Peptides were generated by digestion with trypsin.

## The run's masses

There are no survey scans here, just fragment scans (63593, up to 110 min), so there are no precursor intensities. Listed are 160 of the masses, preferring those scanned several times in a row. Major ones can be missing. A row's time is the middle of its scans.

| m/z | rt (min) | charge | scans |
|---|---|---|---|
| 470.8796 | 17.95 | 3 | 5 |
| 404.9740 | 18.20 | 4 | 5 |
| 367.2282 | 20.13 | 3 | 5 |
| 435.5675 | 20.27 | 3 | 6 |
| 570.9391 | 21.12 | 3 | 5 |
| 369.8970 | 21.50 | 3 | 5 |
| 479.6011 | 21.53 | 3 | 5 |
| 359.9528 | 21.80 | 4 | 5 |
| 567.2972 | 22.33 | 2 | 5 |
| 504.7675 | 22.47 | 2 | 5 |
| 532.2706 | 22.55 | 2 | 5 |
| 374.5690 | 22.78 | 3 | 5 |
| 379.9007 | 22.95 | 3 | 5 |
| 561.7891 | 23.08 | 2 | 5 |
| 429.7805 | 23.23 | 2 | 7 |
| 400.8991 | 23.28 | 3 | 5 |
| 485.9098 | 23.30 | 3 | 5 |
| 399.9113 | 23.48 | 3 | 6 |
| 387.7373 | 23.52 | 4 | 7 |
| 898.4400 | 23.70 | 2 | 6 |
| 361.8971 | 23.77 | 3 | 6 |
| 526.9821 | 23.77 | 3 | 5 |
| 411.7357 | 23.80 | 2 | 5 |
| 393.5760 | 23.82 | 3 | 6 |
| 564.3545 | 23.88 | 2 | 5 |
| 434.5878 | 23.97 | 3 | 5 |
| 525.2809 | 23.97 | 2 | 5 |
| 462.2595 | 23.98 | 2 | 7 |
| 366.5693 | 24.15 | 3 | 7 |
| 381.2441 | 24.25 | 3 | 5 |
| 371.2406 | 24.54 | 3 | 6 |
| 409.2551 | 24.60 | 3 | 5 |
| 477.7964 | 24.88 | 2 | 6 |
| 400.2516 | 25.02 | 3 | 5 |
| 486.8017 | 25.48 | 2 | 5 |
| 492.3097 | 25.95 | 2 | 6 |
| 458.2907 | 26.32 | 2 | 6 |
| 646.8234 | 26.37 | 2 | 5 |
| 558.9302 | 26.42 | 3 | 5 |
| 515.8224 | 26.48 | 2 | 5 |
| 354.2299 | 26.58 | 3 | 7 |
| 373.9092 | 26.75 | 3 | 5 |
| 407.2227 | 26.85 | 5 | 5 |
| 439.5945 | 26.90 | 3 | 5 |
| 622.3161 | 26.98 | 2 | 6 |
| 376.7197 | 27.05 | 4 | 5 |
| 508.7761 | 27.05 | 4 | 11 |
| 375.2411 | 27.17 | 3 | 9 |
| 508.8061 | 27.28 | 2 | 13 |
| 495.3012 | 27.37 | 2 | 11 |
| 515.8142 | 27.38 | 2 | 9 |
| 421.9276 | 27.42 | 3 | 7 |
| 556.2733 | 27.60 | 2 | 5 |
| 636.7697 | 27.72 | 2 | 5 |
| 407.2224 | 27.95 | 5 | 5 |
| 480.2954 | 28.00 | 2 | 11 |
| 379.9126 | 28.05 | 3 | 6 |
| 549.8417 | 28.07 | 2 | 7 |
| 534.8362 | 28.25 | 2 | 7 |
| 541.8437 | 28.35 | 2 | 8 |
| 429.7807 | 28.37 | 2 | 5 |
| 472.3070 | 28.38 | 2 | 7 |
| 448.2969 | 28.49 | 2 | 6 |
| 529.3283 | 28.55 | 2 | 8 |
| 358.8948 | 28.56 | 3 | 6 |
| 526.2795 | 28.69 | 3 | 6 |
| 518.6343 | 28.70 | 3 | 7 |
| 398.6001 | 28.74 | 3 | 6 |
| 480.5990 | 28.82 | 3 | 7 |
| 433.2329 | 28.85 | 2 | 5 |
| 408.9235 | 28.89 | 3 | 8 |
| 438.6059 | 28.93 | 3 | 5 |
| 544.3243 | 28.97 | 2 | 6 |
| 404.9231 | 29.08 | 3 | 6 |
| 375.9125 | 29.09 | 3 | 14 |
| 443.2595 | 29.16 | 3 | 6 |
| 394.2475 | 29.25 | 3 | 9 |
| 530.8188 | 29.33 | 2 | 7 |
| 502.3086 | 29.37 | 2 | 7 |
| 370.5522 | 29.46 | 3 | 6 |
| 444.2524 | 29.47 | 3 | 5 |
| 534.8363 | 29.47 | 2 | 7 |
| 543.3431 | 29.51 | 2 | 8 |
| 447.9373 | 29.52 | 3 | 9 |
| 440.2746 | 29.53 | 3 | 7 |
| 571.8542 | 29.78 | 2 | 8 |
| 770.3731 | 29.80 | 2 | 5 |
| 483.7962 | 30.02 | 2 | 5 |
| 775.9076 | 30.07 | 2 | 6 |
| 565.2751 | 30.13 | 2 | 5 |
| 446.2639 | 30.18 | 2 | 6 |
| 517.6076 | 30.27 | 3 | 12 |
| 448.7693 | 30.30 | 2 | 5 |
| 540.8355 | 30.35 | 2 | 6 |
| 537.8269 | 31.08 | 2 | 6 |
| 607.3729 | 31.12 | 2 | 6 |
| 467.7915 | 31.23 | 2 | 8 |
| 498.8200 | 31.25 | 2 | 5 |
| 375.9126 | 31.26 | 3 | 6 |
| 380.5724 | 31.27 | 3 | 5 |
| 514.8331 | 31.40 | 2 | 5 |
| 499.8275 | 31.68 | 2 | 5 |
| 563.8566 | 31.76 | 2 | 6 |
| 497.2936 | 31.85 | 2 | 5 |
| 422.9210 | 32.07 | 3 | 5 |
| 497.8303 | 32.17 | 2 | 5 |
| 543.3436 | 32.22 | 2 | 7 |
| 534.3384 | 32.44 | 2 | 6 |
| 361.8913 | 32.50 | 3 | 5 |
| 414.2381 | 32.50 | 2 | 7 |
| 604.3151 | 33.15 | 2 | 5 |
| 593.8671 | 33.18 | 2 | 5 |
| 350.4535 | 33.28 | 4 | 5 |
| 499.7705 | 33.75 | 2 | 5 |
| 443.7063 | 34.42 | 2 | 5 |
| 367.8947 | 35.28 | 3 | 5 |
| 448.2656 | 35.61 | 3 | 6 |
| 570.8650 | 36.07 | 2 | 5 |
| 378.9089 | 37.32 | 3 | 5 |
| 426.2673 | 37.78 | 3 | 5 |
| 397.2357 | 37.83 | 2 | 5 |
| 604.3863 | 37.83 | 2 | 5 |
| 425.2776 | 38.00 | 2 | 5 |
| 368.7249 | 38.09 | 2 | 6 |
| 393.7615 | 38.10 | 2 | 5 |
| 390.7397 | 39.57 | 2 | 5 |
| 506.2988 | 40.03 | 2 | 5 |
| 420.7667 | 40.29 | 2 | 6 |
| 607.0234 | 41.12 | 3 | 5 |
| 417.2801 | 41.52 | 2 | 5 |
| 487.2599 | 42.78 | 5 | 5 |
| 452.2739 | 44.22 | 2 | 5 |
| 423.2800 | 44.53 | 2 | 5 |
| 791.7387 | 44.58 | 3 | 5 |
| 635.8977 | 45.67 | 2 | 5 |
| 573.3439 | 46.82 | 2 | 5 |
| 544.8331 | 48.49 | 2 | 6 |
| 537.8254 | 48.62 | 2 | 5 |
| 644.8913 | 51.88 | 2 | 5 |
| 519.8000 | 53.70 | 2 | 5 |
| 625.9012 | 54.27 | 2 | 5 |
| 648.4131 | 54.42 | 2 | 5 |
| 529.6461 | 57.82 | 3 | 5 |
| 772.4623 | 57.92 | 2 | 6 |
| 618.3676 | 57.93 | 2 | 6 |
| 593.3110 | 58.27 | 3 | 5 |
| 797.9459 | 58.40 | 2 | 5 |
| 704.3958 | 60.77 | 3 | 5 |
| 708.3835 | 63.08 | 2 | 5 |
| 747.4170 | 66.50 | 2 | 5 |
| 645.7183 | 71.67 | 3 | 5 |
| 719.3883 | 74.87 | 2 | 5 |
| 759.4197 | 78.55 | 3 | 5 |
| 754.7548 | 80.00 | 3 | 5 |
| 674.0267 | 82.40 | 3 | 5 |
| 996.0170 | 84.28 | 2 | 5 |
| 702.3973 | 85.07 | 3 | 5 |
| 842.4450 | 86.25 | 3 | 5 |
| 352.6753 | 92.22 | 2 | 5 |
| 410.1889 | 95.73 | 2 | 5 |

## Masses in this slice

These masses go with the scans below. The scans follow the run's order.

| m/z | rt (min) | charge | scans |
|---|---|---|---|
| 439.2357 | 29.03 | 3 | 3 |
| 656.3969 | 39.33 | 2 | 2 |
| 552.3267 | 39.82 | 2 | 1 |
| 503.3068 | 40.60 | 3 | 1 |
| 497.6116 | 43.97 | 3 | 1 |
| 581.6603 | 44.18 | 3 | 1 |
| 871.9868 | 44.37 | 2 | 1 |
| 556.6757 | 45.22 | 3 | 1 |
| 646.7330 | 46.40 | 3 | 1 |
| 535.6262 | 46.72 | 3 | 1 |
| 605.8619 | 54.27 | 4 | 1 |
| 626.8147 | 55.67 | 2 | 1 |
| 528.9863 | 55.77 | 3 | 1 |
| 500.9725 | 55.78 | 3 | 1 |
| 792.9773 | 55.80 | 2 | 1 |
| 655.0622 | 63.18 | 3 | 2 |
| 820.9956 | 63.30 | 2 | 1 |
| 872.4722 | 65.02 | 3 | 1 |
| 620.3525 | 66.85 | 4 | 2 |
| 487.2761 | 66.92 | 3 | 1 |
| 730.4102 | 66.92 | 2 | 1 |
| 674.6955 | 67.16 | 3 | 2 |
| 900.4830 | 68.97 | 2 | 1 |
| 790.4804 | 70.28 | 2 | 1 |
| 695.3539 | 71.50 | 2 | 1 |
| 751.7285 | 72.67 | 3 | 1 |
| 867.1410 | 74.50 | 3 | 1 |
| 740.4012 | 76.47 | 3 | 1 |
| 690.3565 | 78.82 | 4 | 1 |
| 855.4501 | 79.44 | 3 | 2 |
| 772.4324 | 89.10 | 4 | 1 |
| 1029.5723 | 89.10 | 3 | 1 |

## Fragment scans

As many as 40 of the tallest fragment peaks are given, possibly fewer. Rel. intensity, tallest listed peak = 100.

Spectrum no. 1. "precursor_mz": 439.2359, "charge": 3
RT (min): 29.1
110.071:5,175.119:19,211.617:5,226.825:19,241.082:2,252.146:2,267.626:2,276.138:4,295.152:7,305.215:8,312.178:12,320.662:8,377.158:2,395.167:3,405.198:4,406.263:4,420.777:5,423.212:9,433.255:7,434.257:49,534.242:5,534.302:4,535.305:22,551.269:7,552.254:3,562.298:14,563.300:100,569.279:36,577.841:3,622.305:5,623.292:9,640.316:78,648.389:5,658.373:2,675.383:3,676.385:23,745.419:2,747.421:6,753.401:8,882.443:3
Peak identities:
- 175.119: y1 +R
- 312.178: y2 +H
- 569.279: y4 +EQ
- 640.316: y5 +A
- 320.662: y5++
- 753.401: y6 +I
- 882.443: y7 +E
- 434.257: b1 +[+304.2071]-E
- 563.300: b2 +E
- 676.385: b3 +I
- 747.421: b4 +A
- 295.152: y2-NH3
- 423.212: y3-NH3
- 551.269: y4-H2O
- 552.254: y4-NH3
- 276.138: y4-H2O++
- 622.305: y5-H2O
- 623.292: y5-NH3
- 658.373: b3-H2O
- 406.263: a1
- 535.305: a2
- 648.389: a3
- 377.158: internal-EQH-H2O
- 395.167: internal-EQH
- 110.071: imm(H)
- 305.215: cleaved tag
Candidates, best first:
* [+304.2071]-EEIAEQHR 99%

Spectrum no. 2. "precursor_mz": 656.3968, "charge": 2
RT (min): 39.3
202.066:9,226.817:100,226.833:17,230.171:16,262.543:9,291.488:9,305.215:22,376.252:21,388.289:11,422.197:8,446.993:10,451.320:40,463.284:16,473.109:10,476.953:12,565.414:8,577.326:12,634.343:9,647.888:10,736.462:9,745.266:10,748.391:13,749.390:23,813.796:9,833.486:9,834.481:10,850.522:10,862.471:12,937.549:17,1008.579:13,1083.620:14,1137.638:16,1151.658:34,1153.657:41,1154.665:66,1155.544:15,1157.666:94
Peak identities:
- 451.320: y1 +K[+304.2071]
- 376.252: b1 +[+304.2071]-A
- 463.284: b2 +S
- 577.326: b3 +N
- 634.343: b4 +G
- 748.391: b5 +N
- 647.888: p-NH3++
- 305.215: cleaved tag
Candidates, best first:
* [+304.2071]-ASNGNLK[+304.2071] 85%
* anything else 15%

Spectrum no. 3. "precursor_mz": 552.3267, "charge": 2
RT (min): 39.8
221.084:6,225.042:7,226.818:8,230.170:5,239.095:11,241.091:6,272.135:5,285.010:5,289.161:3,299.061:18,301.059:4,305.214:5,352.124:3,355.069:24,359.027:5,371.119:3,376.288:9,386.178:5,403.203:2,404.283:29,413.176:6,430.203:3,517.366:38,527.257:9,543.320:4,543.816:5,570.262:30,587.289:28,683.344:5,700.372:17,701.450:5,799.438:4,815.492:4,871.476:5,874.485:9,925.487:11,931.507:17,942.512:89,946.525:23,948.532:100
Peak identities:
- 289.161: y2 +NR
- 403.203: y3 +N
- 587.289: y5 +PS
- 700.372: y6 +I
- 404.283: b1 +[+304.2071]-V
- 517.366: b2 +I
- 701.450: b4 +PS
- 815.492: b5 +N
- 272.135: y2-NH3
- 386.178: y3-NH3
- 570.262: y5-NH3
- 683.344: y6-NH3
- 376.288: a1
- 543.320: p-H2O++
- 543.816: p-NH3++
- 413.176: internal-PSNN
- 305.214: cleaved tag
Candidates, best first:
* [+304.2071]-VIPSNNR 98%

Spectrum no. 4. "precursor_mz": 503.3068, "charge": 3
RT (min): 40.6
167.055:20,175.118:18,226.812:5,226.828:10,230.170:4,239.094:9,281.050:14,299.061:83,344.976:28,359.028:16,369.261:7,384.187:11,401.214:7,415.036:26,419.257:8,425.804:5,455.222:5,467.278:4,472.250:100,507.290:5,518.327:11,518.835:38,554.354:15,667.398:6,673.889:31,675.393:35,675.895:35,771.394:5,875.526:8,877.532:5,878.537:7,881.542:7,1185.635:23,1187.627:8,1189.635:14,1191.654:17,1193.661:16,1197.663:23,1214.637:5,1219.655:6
Peak identities:
- 175.118: y1 +R
- 401.214: y3 +PE
- 472.250: y4 +A
- 771.394: y7 +LAD
- 369.261: b1++ +[+304.2071]-K[+304.2071]
- 425.804: b2++ +L
- 518.835: b4++ +AD
- 554.354: b5++ +A
- 667.398: b7++ +PE
- 384.187: y3-NH3
- 455.222: y4-NH3
Candidates, best first:
* [+304.2071]-K[+304.2071]LADAPER 99%

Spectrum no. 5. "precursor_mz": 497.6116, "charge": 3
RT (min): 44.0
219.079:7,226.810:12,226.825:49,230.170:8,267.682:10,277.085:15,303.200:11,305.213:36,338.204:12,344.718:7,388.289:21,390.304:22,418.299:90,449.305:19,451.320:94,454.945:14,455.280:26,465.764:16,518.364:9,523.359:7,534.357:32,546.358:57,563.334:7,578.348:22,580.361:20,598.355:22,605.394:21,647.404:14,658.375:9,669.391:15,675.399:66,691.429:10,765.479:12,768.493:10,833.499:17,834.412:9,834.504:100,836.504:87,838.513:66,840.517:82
Peak identities:
- 451.320: y1 +K[+304.2071]
- 598.355: y2 +M[+15.9949]
- 669.391: y3 +A
- 418.299: b1 +[+304.2071]-L
- 546.358: b2 +Q
- 675.399: b3 +E
- 534.357: y2-CH4SO
- 605.394: y3-CH4SO
- 658.375: b3-NH3
- 390.304: a1
- 518.364: a2
- 647.404: a3
- 305.213: cleaved tag
Candidates, best first:
* [+304.2071]-LQEM[+15.9949]AM[+15.9949]K[+304.2071] 99%

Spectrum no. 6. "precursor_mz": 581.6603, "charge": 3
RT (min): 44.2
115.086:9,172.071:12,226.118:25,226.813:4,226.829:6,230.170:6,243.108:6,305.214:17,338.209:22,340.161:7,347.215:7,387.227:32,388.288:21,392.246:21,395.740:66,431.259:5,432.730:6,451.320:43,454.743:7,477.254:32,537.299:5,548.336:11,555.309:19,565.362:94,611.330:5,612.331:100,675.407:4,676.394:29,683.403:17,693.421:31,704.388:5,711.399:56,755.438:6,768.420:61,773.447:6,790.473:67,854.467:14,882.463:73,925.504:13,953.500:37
Peak identities:
- 451.320: y1 +K[+304.2071]
- 565.362: y2 +N
- 693.421: y3 +Q
- 347.215: y3++
- 790.473: y4 +P
- 395.740: y4++
- 431.259: y5++ +A
- 392.246: b1 +[+304.2071]-S
- 555.309: b2 +Y
- 612.331: b3 +G
- 711.399: b4 +V
- 768.420: b5 +G
- 882.463: b6 +N
- 953.500: b7 +A
- 548.336: y2-NH3
- 675.407: y3-H2O
- 676.394: y3-NH3
- 773.447: y4-NH3
- 387.227: y4-NH3++
- 537.299: b2-H2O
- 683.403: a4
- 854.467: a6
- 925.504: a7
- 172.071: internal-GN
- 226.118: internal-PQ
- 243.108: internal-QN
- 340.161: internal-PQN
- 305.214: cleaved tag
Candidates, best first:
* [+304.2071]-SYGVGNAPQNK[+304.2071] 99%

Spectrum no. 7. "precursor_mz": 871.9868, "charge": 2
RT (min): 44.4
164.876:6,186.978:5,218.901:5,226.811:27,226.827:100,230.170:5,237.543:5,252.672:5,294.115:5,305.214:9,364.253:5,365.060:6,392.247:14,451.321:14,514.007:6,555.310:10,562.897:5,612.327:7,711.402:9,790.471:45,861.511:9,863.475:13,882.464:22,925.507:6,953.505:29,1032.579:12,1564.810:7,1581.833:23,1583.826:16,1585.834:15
Same neutral mass as scan 6, at another charge and at about the same time. Recurring here: scan 6's b1, b2, b3, b4, b6, b7, y1 and y4.
Peak identities:
- 451.321: y1 +K[+304.2071]
- 790.471: y4 +PQN
- 861.511: y5 +A
- 1032.579: y7 +GN
- 392.247: b1 +[+304.2071]-S
- 555.310: b2 +Y
- 612.327: b3 +G
- 711.402: b4 +V
- 882.464: b6 +GN
- 953.505: b7 +A
- 364.253: a1
- 925.507: a7
- 863.475: p-NH3++
- 305.214: cleaved tag
Candidates, best first:
* [+304.2071]-SYGVGNAPQNK[+304.2071] 99%

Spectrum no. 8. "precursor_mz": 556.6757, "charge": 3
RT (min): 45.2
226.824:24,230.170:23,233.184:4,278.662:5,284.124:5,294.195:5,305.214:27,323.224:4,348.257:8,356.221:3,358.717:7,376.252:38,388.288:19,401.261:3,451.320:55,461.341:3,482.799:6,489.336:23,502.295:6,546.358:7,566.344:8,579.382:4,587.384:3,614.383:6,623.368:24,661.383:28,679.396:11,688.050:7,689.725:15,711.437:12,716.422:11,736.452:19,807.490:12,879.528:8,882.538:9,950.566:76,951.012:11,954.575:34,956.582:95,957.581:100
Peak identities:
- 451.320: y1 +K[+304.2071]
- 614.383: y2 +Y
- 711.437: y3 +P
- 356.221: y3++
- 587.384: b3 +K[+304.2071]PG
- 294.195: b3++
- 716.422: b4 +E
- 358.717: b4++
- 284.124: internal-PGE
- 305.214: cleaved tag
Candidates, best first:
* K[+304.2071]PGEIQPYK[+304.2071] 35%
* anything else 65%

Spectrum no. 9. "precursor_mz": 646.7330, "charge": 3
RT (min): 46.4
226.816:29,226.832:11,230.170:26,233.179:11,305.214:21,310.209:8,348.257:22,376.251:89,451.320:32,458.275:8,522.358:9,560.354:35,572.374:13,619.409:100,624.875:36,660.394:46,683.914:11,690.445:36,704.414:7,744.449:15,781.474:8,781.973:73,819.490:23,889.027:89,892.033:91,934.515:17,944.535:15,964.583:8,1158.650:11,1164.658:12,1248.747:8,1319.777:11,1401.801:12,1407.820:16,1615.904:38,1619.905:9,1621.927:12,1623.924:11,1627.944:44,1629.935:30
Peak identities:
- 451.320: y1 +K[+304.2071]
- 522.358: y2 +A
- 619.409: y3 +P
- 310.209: y3++
- 690.445: y4 +A
- 819.490: y5 +E
- 934.515: y6 +D
- 683.914: y7++ +K[+304.2071]
- 781.973: y9++ +PV
- 376.251: b1 +[+304.2071]-A
- 572.374: b3 +PV
- 560.354: b5++ +K[+304.2071]D
- 1248.747: b6 +E
- 624.875: b6++
- 1319.777: b7 +A
- 660.394: b7++
- 348.257: a1
- 944.535: internal-PVK[+304.2071]DEA
- 305.214: cleaved tag
Candidates, best first:
* [+304.2071]-APVK[+304.2071]DEAPAK[+304.2071] 99%

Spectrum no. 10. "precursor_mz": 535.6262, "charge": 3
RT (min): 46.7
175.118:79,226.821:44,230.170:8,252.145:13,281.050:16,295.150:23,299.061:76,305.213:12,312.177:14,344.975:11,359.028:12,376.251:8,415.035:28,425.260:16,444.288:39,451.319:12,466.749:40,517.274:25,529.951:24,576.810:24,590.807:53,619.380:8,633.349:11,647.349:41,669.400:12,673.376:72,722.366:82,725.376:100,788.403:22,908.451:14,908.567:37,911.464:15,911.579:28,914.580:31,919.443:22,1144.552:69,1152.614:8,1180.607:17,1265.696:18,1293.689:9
Peak identities:
- 175.118: y1 +R
- 312.177: y2 +H
- 425.260: y3 +I
- 673.376: y5 +TF
- 788.403: y6 +D
- 919.443: y7 +M
- 1144.552: y9 +PQ
- 466.749: b5++
- 517.274: b6++ +T
- 1180.607: b7 +F
- 590.807: b7++
- 1293.689: b8 +I
- 647.349: b8++
- 295.150: y2-NH3
- 669.400: b3-NH3
- 1152.614: a7
- 1265.696: a8
- 529.951: p-NH3+++
- 305.213: cleaved tag
Candidates, best first:
* [+304.2071]-RPQMDTFIHR 99%

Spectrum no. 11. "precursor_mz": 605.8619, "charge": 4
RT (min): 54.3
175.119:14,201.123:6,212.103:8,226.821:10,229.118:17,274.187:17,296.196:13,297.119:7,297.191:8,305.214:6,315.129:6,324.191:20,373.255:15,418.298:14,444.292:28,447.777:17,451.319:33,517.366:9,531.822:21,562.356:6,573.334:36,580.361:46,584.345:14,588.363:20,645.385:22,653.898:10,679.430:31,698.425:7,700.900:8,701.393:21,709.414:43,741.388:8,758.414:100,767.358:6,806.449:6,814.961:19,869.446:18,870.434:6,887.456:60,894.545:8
Peak identities:
- 451.319: y1 +K[+304.2071]
- 580.361: y2 +E
- 679.430: y3 +V
- 698.425: b3 +HQK[+304.2071]
- 894.545: b5 +PV
- 447.777: b5++
- 531.822: b7++ +PA
- 588.363: b8++ +L
- 645.385: b9++ +N
- 709.414: b10++ +Q
- 814.961: b13++ +PGG
- 562.356: y2-H2O
- 700.900: b10-NH3++
- 806.449: b13-NH3++
- 212.103: internal-PGG
- 305.214: cleaved tag
Candidates, best first:
* HQK[+304.2071]PVPALNQPGGIVEK[+304.2071] 99%

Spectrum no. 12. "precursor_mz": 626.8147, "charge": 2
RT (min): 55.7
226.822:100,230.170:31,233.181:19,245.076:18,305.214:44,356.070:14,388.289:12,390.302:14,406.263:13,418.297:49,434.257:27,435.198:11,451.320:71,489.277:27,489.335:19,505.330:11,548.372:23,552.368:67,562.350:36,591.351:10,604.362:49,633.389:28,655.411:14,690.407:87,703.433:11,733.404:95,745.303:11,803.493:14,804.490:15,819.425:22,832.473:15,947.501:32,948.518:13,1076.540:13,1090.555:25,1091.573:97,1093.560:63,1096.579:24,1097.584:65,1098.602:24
Peak identities:
- 418.297: b1 +[+304.2071]-L
- 489.335: b2 +A
- 604.362: b3 +D
- 733.404: b4 +E
- 832.473: b5 +V
- 947.501: b6 +D
- 1076.540: b7 +E
- 390.302: a1
- 305.214: cleaved tag
Candidates, best first:
* [+304.2071]-LADEVDESA 99%

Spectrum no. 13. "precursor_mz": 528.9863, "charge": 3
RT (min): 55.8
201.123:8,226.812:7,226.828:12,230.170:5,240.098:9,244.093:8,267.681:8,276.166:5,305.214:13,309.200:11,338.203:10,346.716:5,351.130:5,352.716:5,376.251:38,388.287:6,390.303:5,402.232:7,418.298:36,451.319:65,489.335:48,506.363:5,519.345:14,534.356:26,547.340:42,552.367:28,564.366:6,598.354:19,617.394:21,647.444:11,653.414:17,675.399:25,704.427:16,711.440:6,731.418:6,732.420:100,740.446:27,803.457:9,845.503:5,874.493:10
Peak identities:
- 451.319: y1 +K[+304.2071]
- 552.367: y2 +T
- 653.414: y3 +T
- 740.446: y4 +S
- 376.251: b1 +[+304.2071]-A
- 489.335: b2 +I
- 617.394: b3 +Q
- 732.420: b4 +D
- 845.503: b5 +I
- 534.356: y2-H2O
- 267.681: y2-H2O++
- 704.427: a4
- 201.123: internal-IS
- 244.093: internal-QD
- 305.214: cleaved tag
Candidates, best first:
* [+304.2071]-AIQDISTTK[+304.2071] 99%

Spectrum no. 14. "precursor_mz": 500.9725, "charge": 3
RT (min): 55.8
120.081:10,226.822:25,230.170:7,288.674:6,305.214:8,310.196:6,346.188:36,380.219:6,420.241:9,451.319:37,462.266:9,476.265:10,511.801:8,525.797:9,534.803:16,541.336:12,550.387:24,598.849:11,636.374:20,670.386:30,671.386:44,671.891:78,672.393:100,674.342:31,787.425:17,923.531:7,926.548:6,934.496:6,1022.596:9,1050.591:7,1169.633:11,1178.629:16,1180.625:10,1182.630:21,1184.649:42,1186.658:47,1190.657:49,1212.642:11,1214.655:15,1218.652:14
Peak identities:
- 451.319: y1 +K[+304.2071]
- 550.387: y2 +V
- 541.336: y6++
- 420.241: b1 +[+304.2071]-D
- 288.674: b2++ +R
- 346.188: b3++ +D
- 476.265: b5++ +IF
- 1050.591: b6 +V
- 525.797: b6++
- 674.342: b3-NH3
- 787.425: b4-NH3
- 934.496: b5-NH3
- 1022.596: a6
- 120.081: imm(F)
- 305.214: cleaved tag
Candidates, best first:
* [+304.2071]-DRDIFVK[+304.2071] 99%

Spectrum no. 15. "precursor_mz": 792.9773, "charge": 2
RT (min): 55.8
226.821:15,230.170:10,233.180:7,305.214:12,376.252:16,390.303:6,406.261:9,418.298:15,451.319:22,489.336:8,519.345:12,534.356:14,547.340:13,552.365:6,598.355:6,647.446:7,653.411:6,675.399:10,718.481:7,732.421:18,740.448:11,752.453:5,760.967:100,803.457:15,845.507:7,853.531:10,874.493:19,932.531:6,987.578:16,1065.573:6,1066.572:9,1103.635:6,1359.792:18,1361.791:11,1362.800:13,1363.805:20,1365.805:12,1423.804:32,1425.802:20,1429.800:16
Same neutral mass as scan 13, at another charge and at about the same time. The peaks in common include scan 13's b1, b2, b4, b5, y1, y2, y3 and y4.
Peak identities:
- 451.319: y1 +K[+304.2071]
- 552.365: y2 +T
- 653.411: y3 +T
- 740.448: y4 +S
- 853.531: y5 +I
- 376.252: b1 +[+304.2071]-A
- 489.336: b2 +I
- 732.421: b4 +QD
- 845.507: b5 +I
- 932.531: b6 +S
- 534.356: y2-H2O
- 305.214: cleaved tag
Candidates, best first:
* [+304.2071]-AIQDISTTK[+304.2071] 99%

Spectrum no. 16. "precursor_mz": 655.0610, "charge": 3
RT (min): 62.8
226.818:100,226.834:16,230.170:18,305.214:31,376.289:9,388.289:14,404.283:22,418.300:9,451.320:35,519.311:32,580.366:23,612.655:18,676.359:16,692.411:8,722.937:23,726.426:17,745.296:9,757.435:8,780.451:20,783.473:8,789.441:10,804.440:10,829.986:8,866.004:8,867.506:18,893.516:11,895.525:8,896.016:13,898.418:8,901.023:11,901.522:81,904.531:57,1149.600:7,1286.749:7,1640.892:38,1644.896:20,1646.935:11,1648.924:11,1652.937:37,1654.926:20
Peak identities:
- 451.320: y1 +K[+304.2071]
- 580.366: y2 +E
- 722.937: y7++
- 780.451: y8++ +D
- 404.283: b1 +[+304.2071]-V
- 519.311: b2 +D
- 804.440: b5 +VGE
- 692.411: b7++ +FK[+304.2071]
- 376.289: a1
- 305.214: cleaved tag
Candidates, best first:
* [+304.2071]-VDVGEFK[+304.2071]EK[+304.2071] 99%

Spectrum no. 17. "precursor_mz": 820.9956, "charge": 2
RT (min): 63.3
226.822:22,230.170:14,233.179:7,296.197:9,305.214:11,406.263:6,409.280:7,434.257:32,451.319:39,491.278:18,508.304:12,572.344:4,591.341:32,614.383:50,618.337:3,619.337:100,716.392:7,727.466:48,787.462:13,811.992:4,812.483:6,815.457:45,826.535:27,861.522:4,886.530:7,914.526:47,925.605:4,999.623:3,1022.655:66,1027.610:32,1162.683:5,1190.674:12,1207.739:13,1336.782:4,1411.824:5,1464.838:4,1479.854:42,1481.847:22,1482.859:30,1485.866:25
Peak identities:
- 451.319: y1 +K[+304.2071]
- 614.383: y2 +Y
- 727.466: y3 +L
- 826.535: y4 +V
- 925.605: y5 +V
- 1022.655: y6 +P
- 1207.739: y8 +GQ
- 434.257: b1 +[+304.2071]-E
- 491.278: b2 +G
- 619.337: b3 +Q
- 716.392: b4 +P
- 815.457: b5 +V
- 914.526: b6 +V
- 1027.610: b7 +L
- 1190.674: b8 +Y
- 406.263: a1
- 591.341: a3
- 787.462: a5
- 886.530: a6
- 1162.683: a8
- 811.992: p-H2O++
- 812.483: p-NH3++
- 296.197: internal-PVV
- 409.280: internal-PVVL
- 572.344: internal-PVVLY
- 305.214: cleaved tag
Candidates, best first:
* [+304.2071]-EGQPVVLYK[+304.2071] 99%

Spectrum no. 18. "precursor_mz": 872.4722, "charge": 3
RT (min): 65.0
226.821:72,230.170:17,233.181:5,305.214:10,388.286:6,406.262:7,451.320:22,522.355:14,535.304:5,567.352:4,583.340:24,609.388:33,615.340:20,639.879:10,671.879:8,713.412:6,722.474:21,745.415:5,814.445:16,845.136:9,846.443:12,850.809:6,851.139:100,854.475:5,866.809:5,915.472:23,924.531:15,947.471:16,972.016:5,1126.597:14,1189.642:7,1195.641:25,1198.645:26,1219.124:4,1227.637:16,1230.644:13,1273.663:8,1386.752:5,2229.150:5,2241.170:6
Peak identities:
- 451.320: y1 +K[+304.2071]
- 522.355: y2 +A
- 609.388: y3 +S
- 722.474: y4 +I
- 924.531: y6 +SD
- 1126.597: y8 +SD
- 1273.663: y9 +F
- 1386.752: y10 +I
- 406.262: b1 +[+304.2071]-T
- 535.304: b2 +E
- 615.340: b5++ +M[+15.9949]K[+304.2071]D
- 671.879: b6++ +I
- 745.415: b7++ +F
- 846.443: b9++ +SD
- 947.471: b11++ +SD
- 851.139: p-CH4SO+++
- 305.214: cleaved tag
Candidates, best first:
* [+304.2071]-TEM[+15.9949]K[+304.2071]DIFSDSDISAK[+304.2071] 99%

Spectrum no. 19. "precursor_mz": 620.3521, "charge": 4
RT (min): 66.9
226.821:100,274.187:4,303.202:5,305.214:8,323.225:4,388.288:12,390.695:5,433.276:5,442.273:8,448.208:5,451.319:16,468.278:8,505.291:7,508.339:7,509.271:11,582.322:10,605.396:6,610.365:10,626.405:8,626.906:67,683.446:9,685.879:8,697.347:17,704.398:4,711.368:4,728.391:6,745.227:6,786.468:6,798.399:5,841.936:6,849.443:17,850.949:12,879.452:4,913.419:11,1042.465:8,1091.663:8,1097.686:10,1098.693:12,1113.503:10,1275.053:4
Peak identities:
- 610.365: y5
- 626.906: y8++ +PLK[+304.2071]
- 683.446: y9++ +I
- 468.278: b1 +[+304.2071]-Y
- 582.322: b2 +N
- 697.347: b3 +D
- 798.399: b4 +T
- 913.419: b5 +D
- 1042.465: b6 +E
- 1113.503: b7 +A
- 305.214: cleaved tag
Candidates, best first:
* [+304.2071]-YNDTDEAIPLK[+304.2071]PIQPR 99%

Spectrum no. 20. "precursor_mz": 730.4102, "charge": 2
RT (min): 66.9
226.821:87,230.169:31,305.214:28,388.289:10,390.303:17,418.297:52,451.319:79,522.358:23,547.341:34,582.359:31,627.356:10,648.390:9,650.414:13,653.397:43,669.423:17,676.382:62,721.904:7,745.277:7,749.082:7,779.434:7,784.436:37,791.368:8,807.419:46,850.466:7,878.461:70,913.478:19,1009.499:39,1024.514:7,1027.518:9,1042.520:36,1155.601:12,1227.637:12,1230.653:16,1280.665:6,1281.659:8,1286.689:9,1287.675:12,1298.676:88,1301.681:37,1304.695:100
Peak identities:
- 451.319: y1 +K[+304.2071]
- 582.359: y2 +M
- 653.397: y3 +A
- 784.436: y4 +M
- 913.478: y5 +E
- 1042.520: y6 +Q[+0.9840]
- 418.297: b1 +[+304.2071]-L
- 547.341: b2 +Q[+0.9840]
- 676.382: b3 +E
- 807.419: b4 +M
- 878.461: b5 +A
- 1009.499: b6 +M
- 1024.514: y6-H2O
- 390.303: a1
- 648.390: a3
- 850.466: a5
- 305.214: cleaved tag
Candidates, best first:
* [+304.2071]-LQ[+0.9840]EMAMK[+304.2071] 99%

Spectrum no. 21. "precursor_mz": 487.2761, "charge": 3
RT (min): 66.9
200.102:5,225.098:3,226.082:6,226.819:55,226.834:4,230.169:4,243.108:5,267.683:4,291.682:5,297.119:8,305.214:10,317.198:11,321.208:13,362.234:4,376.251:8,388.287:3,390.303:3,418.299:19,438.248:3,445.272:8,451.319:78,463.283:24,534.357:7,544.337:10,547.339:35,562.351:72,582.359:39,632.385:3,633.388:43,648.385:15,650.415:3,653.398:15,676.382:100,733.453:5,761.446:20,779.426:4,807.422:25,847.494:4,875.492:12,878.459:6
Same neutral mass as scan 20, in a different charge state and at about the same time. Shared peaks include that scan's b1, b2, b3, b4, b5, y1, y2 and y3.
Peak identities:
- 451.319: y1 +K[+304.2071]
- 582.359: y2 +M
- 291.682: y2++
- 653.398: y3 +A
- 418.299: b1 +[+304.2071]-L
- 547.339: b2 +Q[+0.9840]
- 676.382: b3 +E
- 807.422: b4 +M
- 878.459: b5 +A
- 390.303: a1
- 648.385: a3
- 779.426: a4
- 305.214: cleaved tag
Candidates, best first:
* [+304.2071]-LQ[+0.9840]EMAMK[+304.2071] 99%

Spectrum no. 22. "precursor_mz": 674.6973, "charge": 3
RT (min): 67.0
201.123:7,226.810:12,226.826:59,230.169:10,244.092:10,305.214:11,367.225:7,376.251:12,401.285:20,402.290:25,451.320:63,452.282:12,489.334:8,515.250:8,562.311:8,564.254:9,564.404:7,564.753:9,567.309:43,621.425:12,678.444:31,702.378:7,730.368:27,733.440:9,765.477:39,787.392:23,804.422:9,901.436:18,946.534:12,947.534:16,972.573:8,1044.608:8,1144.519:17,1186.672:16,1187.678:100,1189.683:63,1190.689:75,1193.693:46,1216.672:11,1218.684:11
Peak identities:
- 451.320: y1 +K[+304.2071]
- 564.404: y2 +I
- 621.425: y3 +G
- 678.444: y4 +G
- 765.477: y5 +S
- 452.282: b1 +[+304.2071]-F
- 567.309: b2 +D
- 730.368: b3 +Y
- 787.392: b4 +G
- 901.436: b5 +N
- 1144.519: b7 +QD
- 702.378: a3
- 305.214: cleaved tag
Candidates, best first:
* [+304.2071]-FDYGNQDISGGIK[+304.2071] 99%

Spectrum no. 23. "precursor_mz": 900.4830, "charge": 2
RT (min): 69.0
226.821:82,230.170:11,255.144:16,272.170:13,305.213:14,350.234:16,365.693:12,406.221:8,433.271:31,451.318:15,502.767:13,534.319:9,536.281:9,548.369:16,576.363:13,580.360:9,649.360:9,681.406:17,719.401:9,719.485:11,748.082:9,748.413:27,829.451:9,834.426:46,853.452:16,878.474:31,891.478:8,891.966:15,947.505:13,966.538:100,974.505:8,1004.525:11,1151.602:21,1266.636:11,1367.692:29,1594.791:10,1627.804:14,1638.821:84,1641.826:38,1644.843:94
Peak identities:
- 272.170: y2 +PR
- 536.281: y4 +YT
- 649.360: y5 +I
- 853.452: y7 +GF
- 966.538: y8 +I
- 1266.636: y11 +NAD
- 1367.692: y12 +T
- 433.271: b1 +[+304.2071]-Q
- 534.319: b2 +T
- 719.401: b4 +NA
- 834.426: b5 +D
- 947.505: b6 +I
- 1004.525: b7 +G
- 1151.602: b8 +F
- 255.144: y2-NH3
- 891.478: p-H2O++
- 891.966: p-NH3++
- 305.213: cleaved tag
Candidates, best first:
* [+304.2071]-QTNADIGFIYTPR 99%

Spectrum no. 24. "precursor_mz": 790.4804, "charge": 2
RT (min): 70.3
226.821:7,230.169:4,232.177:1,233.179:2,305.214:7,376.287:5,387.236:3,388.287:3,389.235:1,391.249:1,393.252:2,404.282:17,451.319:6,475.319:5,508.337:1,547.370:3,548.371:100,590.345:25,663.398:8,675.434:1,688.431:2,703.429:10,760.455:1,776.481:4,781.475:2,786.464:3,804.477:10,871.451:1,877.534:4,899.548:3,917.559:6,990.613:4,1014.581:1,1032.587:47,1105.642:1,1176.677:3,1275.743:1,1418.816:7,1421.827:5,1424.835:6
Peak identities:
- 451.319: y1 +K[+304.2071]
- 548.371: y2 +P
- 663.398: y3 +D
- 776.481: y4 +L
- 877.534: y5 +T
- 990.613: y6 +I
- 1105.642: y7 +D
- 1176.677: y8 +A
- 404.282: b1 +[+304.2071]-V
- 475.319: b2 +A
- 590.345: b3 +D
- 703.429: b4 +I
- 804.477: b5 +T
- 917.559: b6 +L
- 1032.587: b7 +D
- 786.464: b5-H2O
- 899.548: b6-H2O
- 1014.581: b7-H2O
- 376.287: a1
- 675.434: a4
- 781.475: p-H2O++
- 305.214: cleaved tag
Candidates, best first:
* [+304.2071]-VADITLDPK[+304.2071] 99%

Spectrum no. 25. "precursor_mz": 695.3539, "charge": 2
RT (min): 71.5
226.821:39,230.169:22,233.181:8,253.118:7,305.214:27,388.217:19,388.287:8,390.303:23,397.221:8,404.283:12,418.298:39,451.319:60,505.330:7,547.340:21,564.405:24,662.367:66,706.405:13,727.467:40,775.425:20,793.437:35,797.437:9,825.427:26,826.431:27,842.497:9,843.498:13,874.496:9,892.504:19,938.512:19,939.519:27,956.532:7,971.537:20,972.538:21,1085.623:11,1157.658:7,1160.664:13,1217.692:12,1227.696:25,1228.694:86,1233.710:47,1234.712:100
Peak identities:
- 253.118: y2 +SF
- 404.283: b1 +[+304.2071]-V
- 505.330: b2 +T
- 706.405: b4 +SN
- 793.437: b5 +S
- 892.504: b6 +V
- 775.425: b5-H2O
- 874.496: b6-H2O
- 305.214: cleaved tag
Candidates, best first:
* [+304.2071]-VTSNSVMNSF 90%

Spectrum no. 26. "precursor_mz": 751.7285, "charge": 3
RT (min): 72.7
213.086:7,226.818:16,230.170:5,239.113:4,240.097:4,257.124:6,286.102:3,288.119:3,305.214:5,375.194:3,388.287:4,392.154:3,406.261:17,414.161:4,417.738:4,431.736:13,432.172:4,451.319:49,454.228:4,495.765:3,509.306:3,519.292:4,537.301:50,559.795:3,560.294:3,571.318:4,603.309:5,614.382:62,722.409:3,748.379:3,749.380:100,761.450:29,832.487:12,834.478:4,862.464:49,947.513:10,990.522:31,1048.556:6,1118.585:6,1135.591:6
Peak identities:
- 451.319: y1 +K[+304.2071]
- 614.382: y2 +Y
- 761.450: y3 +F
- 832.487: y4 +A
- 947.513: y5 +D
- 1048.556: y6 +T
- 1135.591: y7 +S
- 406.261: b1 +[+304.2071]-T
- 537.301: b2 +M
- 749.380: b4 +PD
- 862.464: b5 +I
- 990.522: b6 +Q
- 1118.585: b7 +Q
- 519.292: b2-H2O
- 509.306: a2
- 213.086: internal-PD
- 257.124: internal-QQ
- 288.119: internal-TDA
- 432.172: internal-QSTD
- 454.228: internal-PDIQ
- 305.214: cleaved tag
Candidates, best first:
* [+304.2071]-TMPDIQQSTDAFYK[+304.2071] 99%

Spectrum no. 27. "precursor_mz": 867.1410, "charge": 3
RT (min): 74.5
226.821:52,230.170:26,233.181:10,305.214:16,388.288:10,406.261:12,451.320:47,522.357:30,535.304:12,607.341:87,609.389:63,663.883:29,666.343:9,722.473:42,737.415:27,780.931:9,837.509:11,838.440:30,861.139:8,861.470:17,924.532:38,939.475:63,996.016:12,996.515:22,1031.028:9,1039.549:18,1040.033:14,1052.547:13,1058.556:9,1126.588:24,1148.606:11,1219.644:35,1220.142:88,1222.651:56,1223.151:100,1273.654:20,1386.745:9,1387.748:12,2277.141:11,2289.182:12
Relative to scan 18, the neutral mass is about 15.99 Da lighter. Recurring here: that scan's y1, y2, y3, y4, y6, y8, y9 and y10. Shifted by that mass, divided by the ion's charge: that scan's b5++ to 607.341, b6++ to 663.883, b7++ to 737.415, b9++ to 838.440, b11++ to 939.475.
Peak identities:
- 451.320: y1 +K[+304.2071]
- 522.357: y2 +A
- 609.389: y3 +S
- 722.473: y4 +I
- 924.532: y6 +SD
- 1039.549: y7 +D
- 1126.588: y8 +S
- 1273.654: y9 +F
- 1386.745: y10 +I
- 406.261: b1 +[+304.2071]-T
- 535.304: b2 +E
- 666.343: b3 +M
- 607.341: b5++ +K[+304.2071]D
- 663.883: b6++ +I
- 737.415: b7++ +F
- 780.931: b8++ +S
- 838.440: b9++ +D
- 939.475: b11++ +SD
- 996.016: b12++ +I
- 1031.028: b13-NH3++
- 861.139: p-H2O+++
- 861.470: p-NH3+++
- 305.214: cleaved tag
- 996.515: b12++ iso1
- 1387.748: y10 iso1
Candidates, best first:
* [+304.2071]-TEMK[+304.2071]DIFSDSDISAK[+304.2071] 99%

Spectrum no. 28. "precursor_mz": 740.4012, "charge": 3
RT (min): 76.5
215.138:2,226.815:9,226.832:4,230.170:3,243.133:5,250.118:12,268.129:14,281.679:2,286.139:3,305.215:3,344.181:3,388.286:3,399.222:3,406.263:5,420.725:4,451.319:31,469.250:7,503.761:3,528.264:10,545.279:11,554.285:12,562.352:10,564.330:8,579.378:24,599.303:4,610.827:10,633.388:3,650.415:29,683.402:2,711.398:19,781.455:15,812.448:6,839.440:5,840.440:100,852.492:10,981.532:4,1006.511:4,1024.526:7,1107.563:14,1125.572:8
Peak identities:
- 451.319: y1 +K[+304.2071]
- 579.378: y2 +Q
- 650.415: y3 +A
- 781.455: y4 +M
- 852.492: y5 +A
- 981.532: y6 +E
- 406.263: b1 +[+304.2071]-T
- 564.330: b3 +TG
- 711.398: b4 +F
- 840.440: b5 +E
- 1024.526: b7 +PS
- 1125.572: b8 +T
- 562.352: y2-NH3
- 281.679: y2-NH3++
- 633.388: y3-NH3
- 1006.511: b7-H2O
- 1107.563: b8-H2O
- 683.402: a4
- 812.448: a5
- 215.138: internal-TL
- 243.133: internal-LE
- 268.129: internal-PST-H2O
- 286.139: internal-PST
- 344.181: internal-TLE
- 399.222: internal-PSTL
- 528.264: internal-PSTLE
- 599.303: internal-PSTLEA
- 305.215: cleaved tag
Candidates, best first:
* [+304.2071]-TTGFEPSTLEAMAQK[+304.2071] 99%

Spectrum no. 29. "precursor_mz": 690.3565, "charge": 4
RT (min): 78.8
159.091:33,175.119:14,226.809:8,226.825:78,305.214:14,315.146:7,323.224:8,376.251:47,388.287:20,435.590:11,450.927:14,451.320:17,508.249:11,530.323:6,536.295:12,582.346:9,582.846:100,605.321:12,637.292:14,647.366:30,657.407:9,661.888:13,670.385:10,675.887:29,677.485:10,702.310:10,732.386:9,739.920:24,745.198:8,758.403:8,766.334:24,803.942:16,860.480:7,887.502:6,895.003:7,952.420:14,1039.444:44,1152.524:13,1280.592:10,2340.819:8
Peak identities:
- 175.119: y1 +R
- 508.249: y4 +AFD
- 637.292: y5 +E
- 766.334: y6 +E
- 952.420: y7 +W
- 1039.444: y8 +S
- 1152.524: y9 +I
- 1280.592: y10 +Q
- 376.251: b1 +[+304.2071]-A
- 530.323: b3 +PG
- 732.386: b5 +SD
- 582.846: b6++ +K[+304.2071]
- 675.887: b7++ +W
- 739.920: b8++ +Q
- 803.942: b9++ +Q
- 860.480: b10++ +I
- 895.003: b11-H2O++
- 315.146: internal-WQ
- 159.091: imm(W)
- 305.214: cleaved tag
Candidates, best first:
* [+304.2071]-APGSDK[+304.2071]WQQISWEEAFDR 99%

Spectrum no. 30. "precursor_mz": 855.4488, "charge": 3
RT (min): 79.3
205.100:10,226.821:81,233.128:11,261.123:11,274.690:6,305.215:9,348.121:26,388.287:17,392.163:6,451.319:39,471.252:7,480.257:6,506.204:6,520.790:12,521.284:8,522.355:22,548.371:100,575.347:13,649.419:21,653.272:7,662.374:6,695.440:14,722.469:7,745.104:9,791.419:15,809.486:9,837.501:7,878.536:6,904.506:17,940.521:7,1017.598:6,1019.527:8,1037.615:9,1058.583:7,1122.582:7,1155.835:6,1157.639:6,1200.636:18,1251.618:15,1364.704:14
Peak identities:
- 451.319: y1 +K[+304.2071]
- 548.371: y2 +P
- 274.690: y2++
- 695.440: y3 +F
- 809.486: y4 +N
- 940.521: y5 +M
- 1200.636: y7 +PY
- 348.121: b3 +TMD
- 1122.582: b8
- 1251.618: b9 +E
- 1364.704: b10 +L
- 205.100: a2
- 233.128: internal-PY-CO
- 261.123: internal-PY
- 392.163: internal-PYM
- 506.204: internal-PYMN
- 653.272: internal-PYMNF
- 662.374: internal-GGDK[+304.2071]
- 305.215: cleaved tag
Candidates, best first:
* TMDIGGDK[+304.2071]ELPYMNFPK[+304.2071] 99%

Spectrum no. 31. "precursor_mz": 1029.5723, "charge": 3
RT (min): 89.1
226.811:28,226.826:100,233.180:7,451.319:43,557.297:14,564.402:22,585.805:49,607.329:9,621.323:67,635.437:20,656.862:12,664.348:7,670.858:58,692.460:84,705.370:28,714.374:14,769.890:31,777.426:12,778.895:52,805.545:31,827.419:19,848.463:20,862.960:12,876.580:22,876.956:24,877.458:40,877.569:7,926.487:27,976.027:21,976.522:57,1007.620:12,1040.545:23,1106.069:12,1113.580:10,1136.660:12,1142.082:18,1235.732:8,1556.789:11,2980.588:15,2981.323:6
Peak identities:
- 451.319: y1 +K[+304.2071]
- 564.402: y2 +L
- 635.437: y3 +A
- 692.460: y4 +G
- 805.545: y5 +I
- 876.580: y6 +A
- 1007.620: y7 +M
- 1136.660: y8 +E
- 1235.732: y9 +V
- 664.348: b3 +[+304.2071]-EET
- 777.426: b4 +L
- 848.463: b5 +A
- 976.522: b6 +Q
- 1113.580: b7 +H
- 557.297: b7++
- 585.805: b8++ +G
- 621.323: b9++ +A
- 670.858: b10++ +V
- 714.374: b11++ +S
- 1556.789: b12 +E
- 778.895: b12++
- 827.419: b13++ +P
- 876.956: b14++ +V
- 926.487: b15++ +V
- 976.027: b16++ +V
- 1040.545: b17++ +E
- 1106.069: b18++ +M
- 705.370: b11-H2O++
- 769.890: b12-H2O++
- 877.458: b14++ iso1
Candidates, best first:
* [+304.2071]-EETLAQHGAVSEPVVVEMAIGALK[+304.2071] 99%

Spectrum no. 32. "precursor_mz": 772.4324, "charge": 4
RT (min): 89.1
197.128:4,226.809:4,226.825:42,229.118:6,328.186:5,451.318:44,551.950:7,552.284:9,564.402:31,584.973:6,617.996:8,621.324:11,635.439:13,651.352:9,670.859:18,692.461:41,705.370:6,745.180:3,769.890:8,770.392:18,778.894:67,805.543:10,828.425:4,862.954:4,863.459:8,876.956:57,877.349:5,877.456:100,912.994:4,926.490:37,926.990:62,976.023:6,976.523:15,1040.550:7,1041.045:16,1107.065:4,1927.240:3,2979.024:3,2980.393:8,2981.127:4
Same neutral mass as scan 31, at another charge and at about the same time. Recurring here: scan 31's b15++, b16++, b17++, y1, y2, y3, y4 and y5.
Peak identities:
- 451.318: y1 +K[+304.2071]
- 564.402: y2 +L
- 635.439: y3 +A
- 692.461: y4 +G
- 805.543: y5 +I
- 976.523: b6
- 621.324: b9++ +HGA
- 670.859: b10++ +V
- 778.894: b12++ +SE
- 876.956: b14++ +PV
- 926.490: b15++ +V
- 976.023: b16++ +V
- 1040.550: b17++ +E
- 705.370: b11-H2O++
- 769.890: b12-H2O++
- 197.128: internal-PV
- 229.118: internal-VE
- 328.186: internal-VVE
- 877.456: b14++ iso1
- 926.990: b15++ iso1
- 1041.045: b17++ iso1
Candidates, best first:
* [+304.2071]-EETLAQHGAVSEPVVVEMAIGALK[+304.2071] 99%

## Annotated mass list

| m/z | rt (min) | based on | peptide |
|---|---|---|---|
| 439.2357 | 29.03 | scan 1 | [+304.2071]-EEIAEQHR |
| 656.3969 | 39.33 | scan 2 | [+304.2071]-ASNGNLK[+304.2071] |
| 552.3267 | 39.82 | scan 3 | [+304.2071]-VIPSNNR |
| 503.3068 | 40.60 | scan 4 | [+304.2071]-K[+304.2071]LADAPER |
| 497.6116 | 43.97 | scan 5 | [+304.2071]-LQEM[+15.9949]AM[+15.9949]K[+304.2071] |
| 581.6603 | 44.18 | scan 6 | [+304.2071]-SYGVGNAPQNK[+304.2071] |
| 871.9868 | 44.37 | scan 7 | [+304.2071]-SYGVGNAPQNK[+304.2071] |
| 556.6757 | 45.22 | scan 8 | K[+304.2071]PGEIQPYK[+304.2071] (only a guess) |
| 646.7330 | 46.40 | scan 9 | [+304.2071]-APVK[+304.2071]DEAPAK[+304.2071] |
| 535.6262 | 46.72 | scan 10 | [+304.2071]-RPQMDTFIHR |
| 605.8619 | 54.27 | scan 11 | HQK[+304.2071]PVPALNQPGGIVEK[+304.2071] |
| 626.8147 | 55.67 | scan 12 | [+304.2071]-LADEVDESA |
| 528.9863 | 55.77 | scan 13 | [+304.2071]-AIQDISTTK[+304.2071] |
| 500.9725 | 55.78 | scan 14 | [+304.2071]-DRDIFVK[+304.2071] |
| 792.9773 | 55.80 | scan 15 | [+304.2071]-AIQDISTTK[+304.2071] |
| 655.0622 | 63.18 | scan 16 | [+304.2071]-VDVGEFK[+304.2071]EK[+304.2071] |
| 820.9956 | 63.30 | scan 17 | [+304.2071]-EGQPVVLYK[+304.2071] |
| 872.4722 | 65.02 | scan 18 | [+304.2071]-TEM[+15.9949]K[+304.2071]DIFSDSDISAK[+304.2071] |
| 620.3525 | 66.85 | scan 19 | [+304.2071]-YNDTDEAIPLK[+304.2071]PIQPR |
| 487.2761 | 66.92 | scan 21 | [+304.2071]-LQ[+0.9840]EMAMK[+304.2071] |
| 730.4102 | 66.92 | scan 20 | [+304.2071]-LQ[+0.9840]EMAMK[+304.2071] |
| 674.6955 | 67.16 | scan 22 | [+304.2071]-FDYGNQDISGGIK[+304.2071] |
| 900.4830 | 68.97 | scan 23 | [+304.2071]-QTNADIGFIYTPR |
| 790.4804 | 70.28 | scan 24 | [+304.2071]-VADITLDPK[+304.2071] |
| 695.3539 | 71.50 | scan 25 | [+304.2071]-VTSNSVMNSF |
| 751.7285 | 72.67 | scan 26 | [+304.2071]-TMPDIQQSTDAFYK[+304.2071] |
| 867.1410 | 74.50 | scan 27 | [+304.2071]-TEMK[+304.2071]DIFSDSDISAK[+304.2071] |
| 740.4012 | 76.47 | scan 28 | [+304.2071]-TTGFEPSTLEAMAQK[+304.2071] |
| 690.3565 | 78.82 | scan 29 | [+304.2071]-APGSDK[+304.2071]WQQISWEEAFDR |
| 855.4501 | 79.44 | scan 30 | TMDIGGDK[+304.2071]ELPYMNFPK[+304.2071] |
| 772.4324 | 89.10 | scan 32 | [+304.2071]-EETLAQHGAVSEPVVVEMAIGALK[+304.2071] |
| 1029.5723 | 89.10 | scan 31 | [+304.2071]-EETLAQHGAVSEPVVVEMAIGALK[+304.2071] |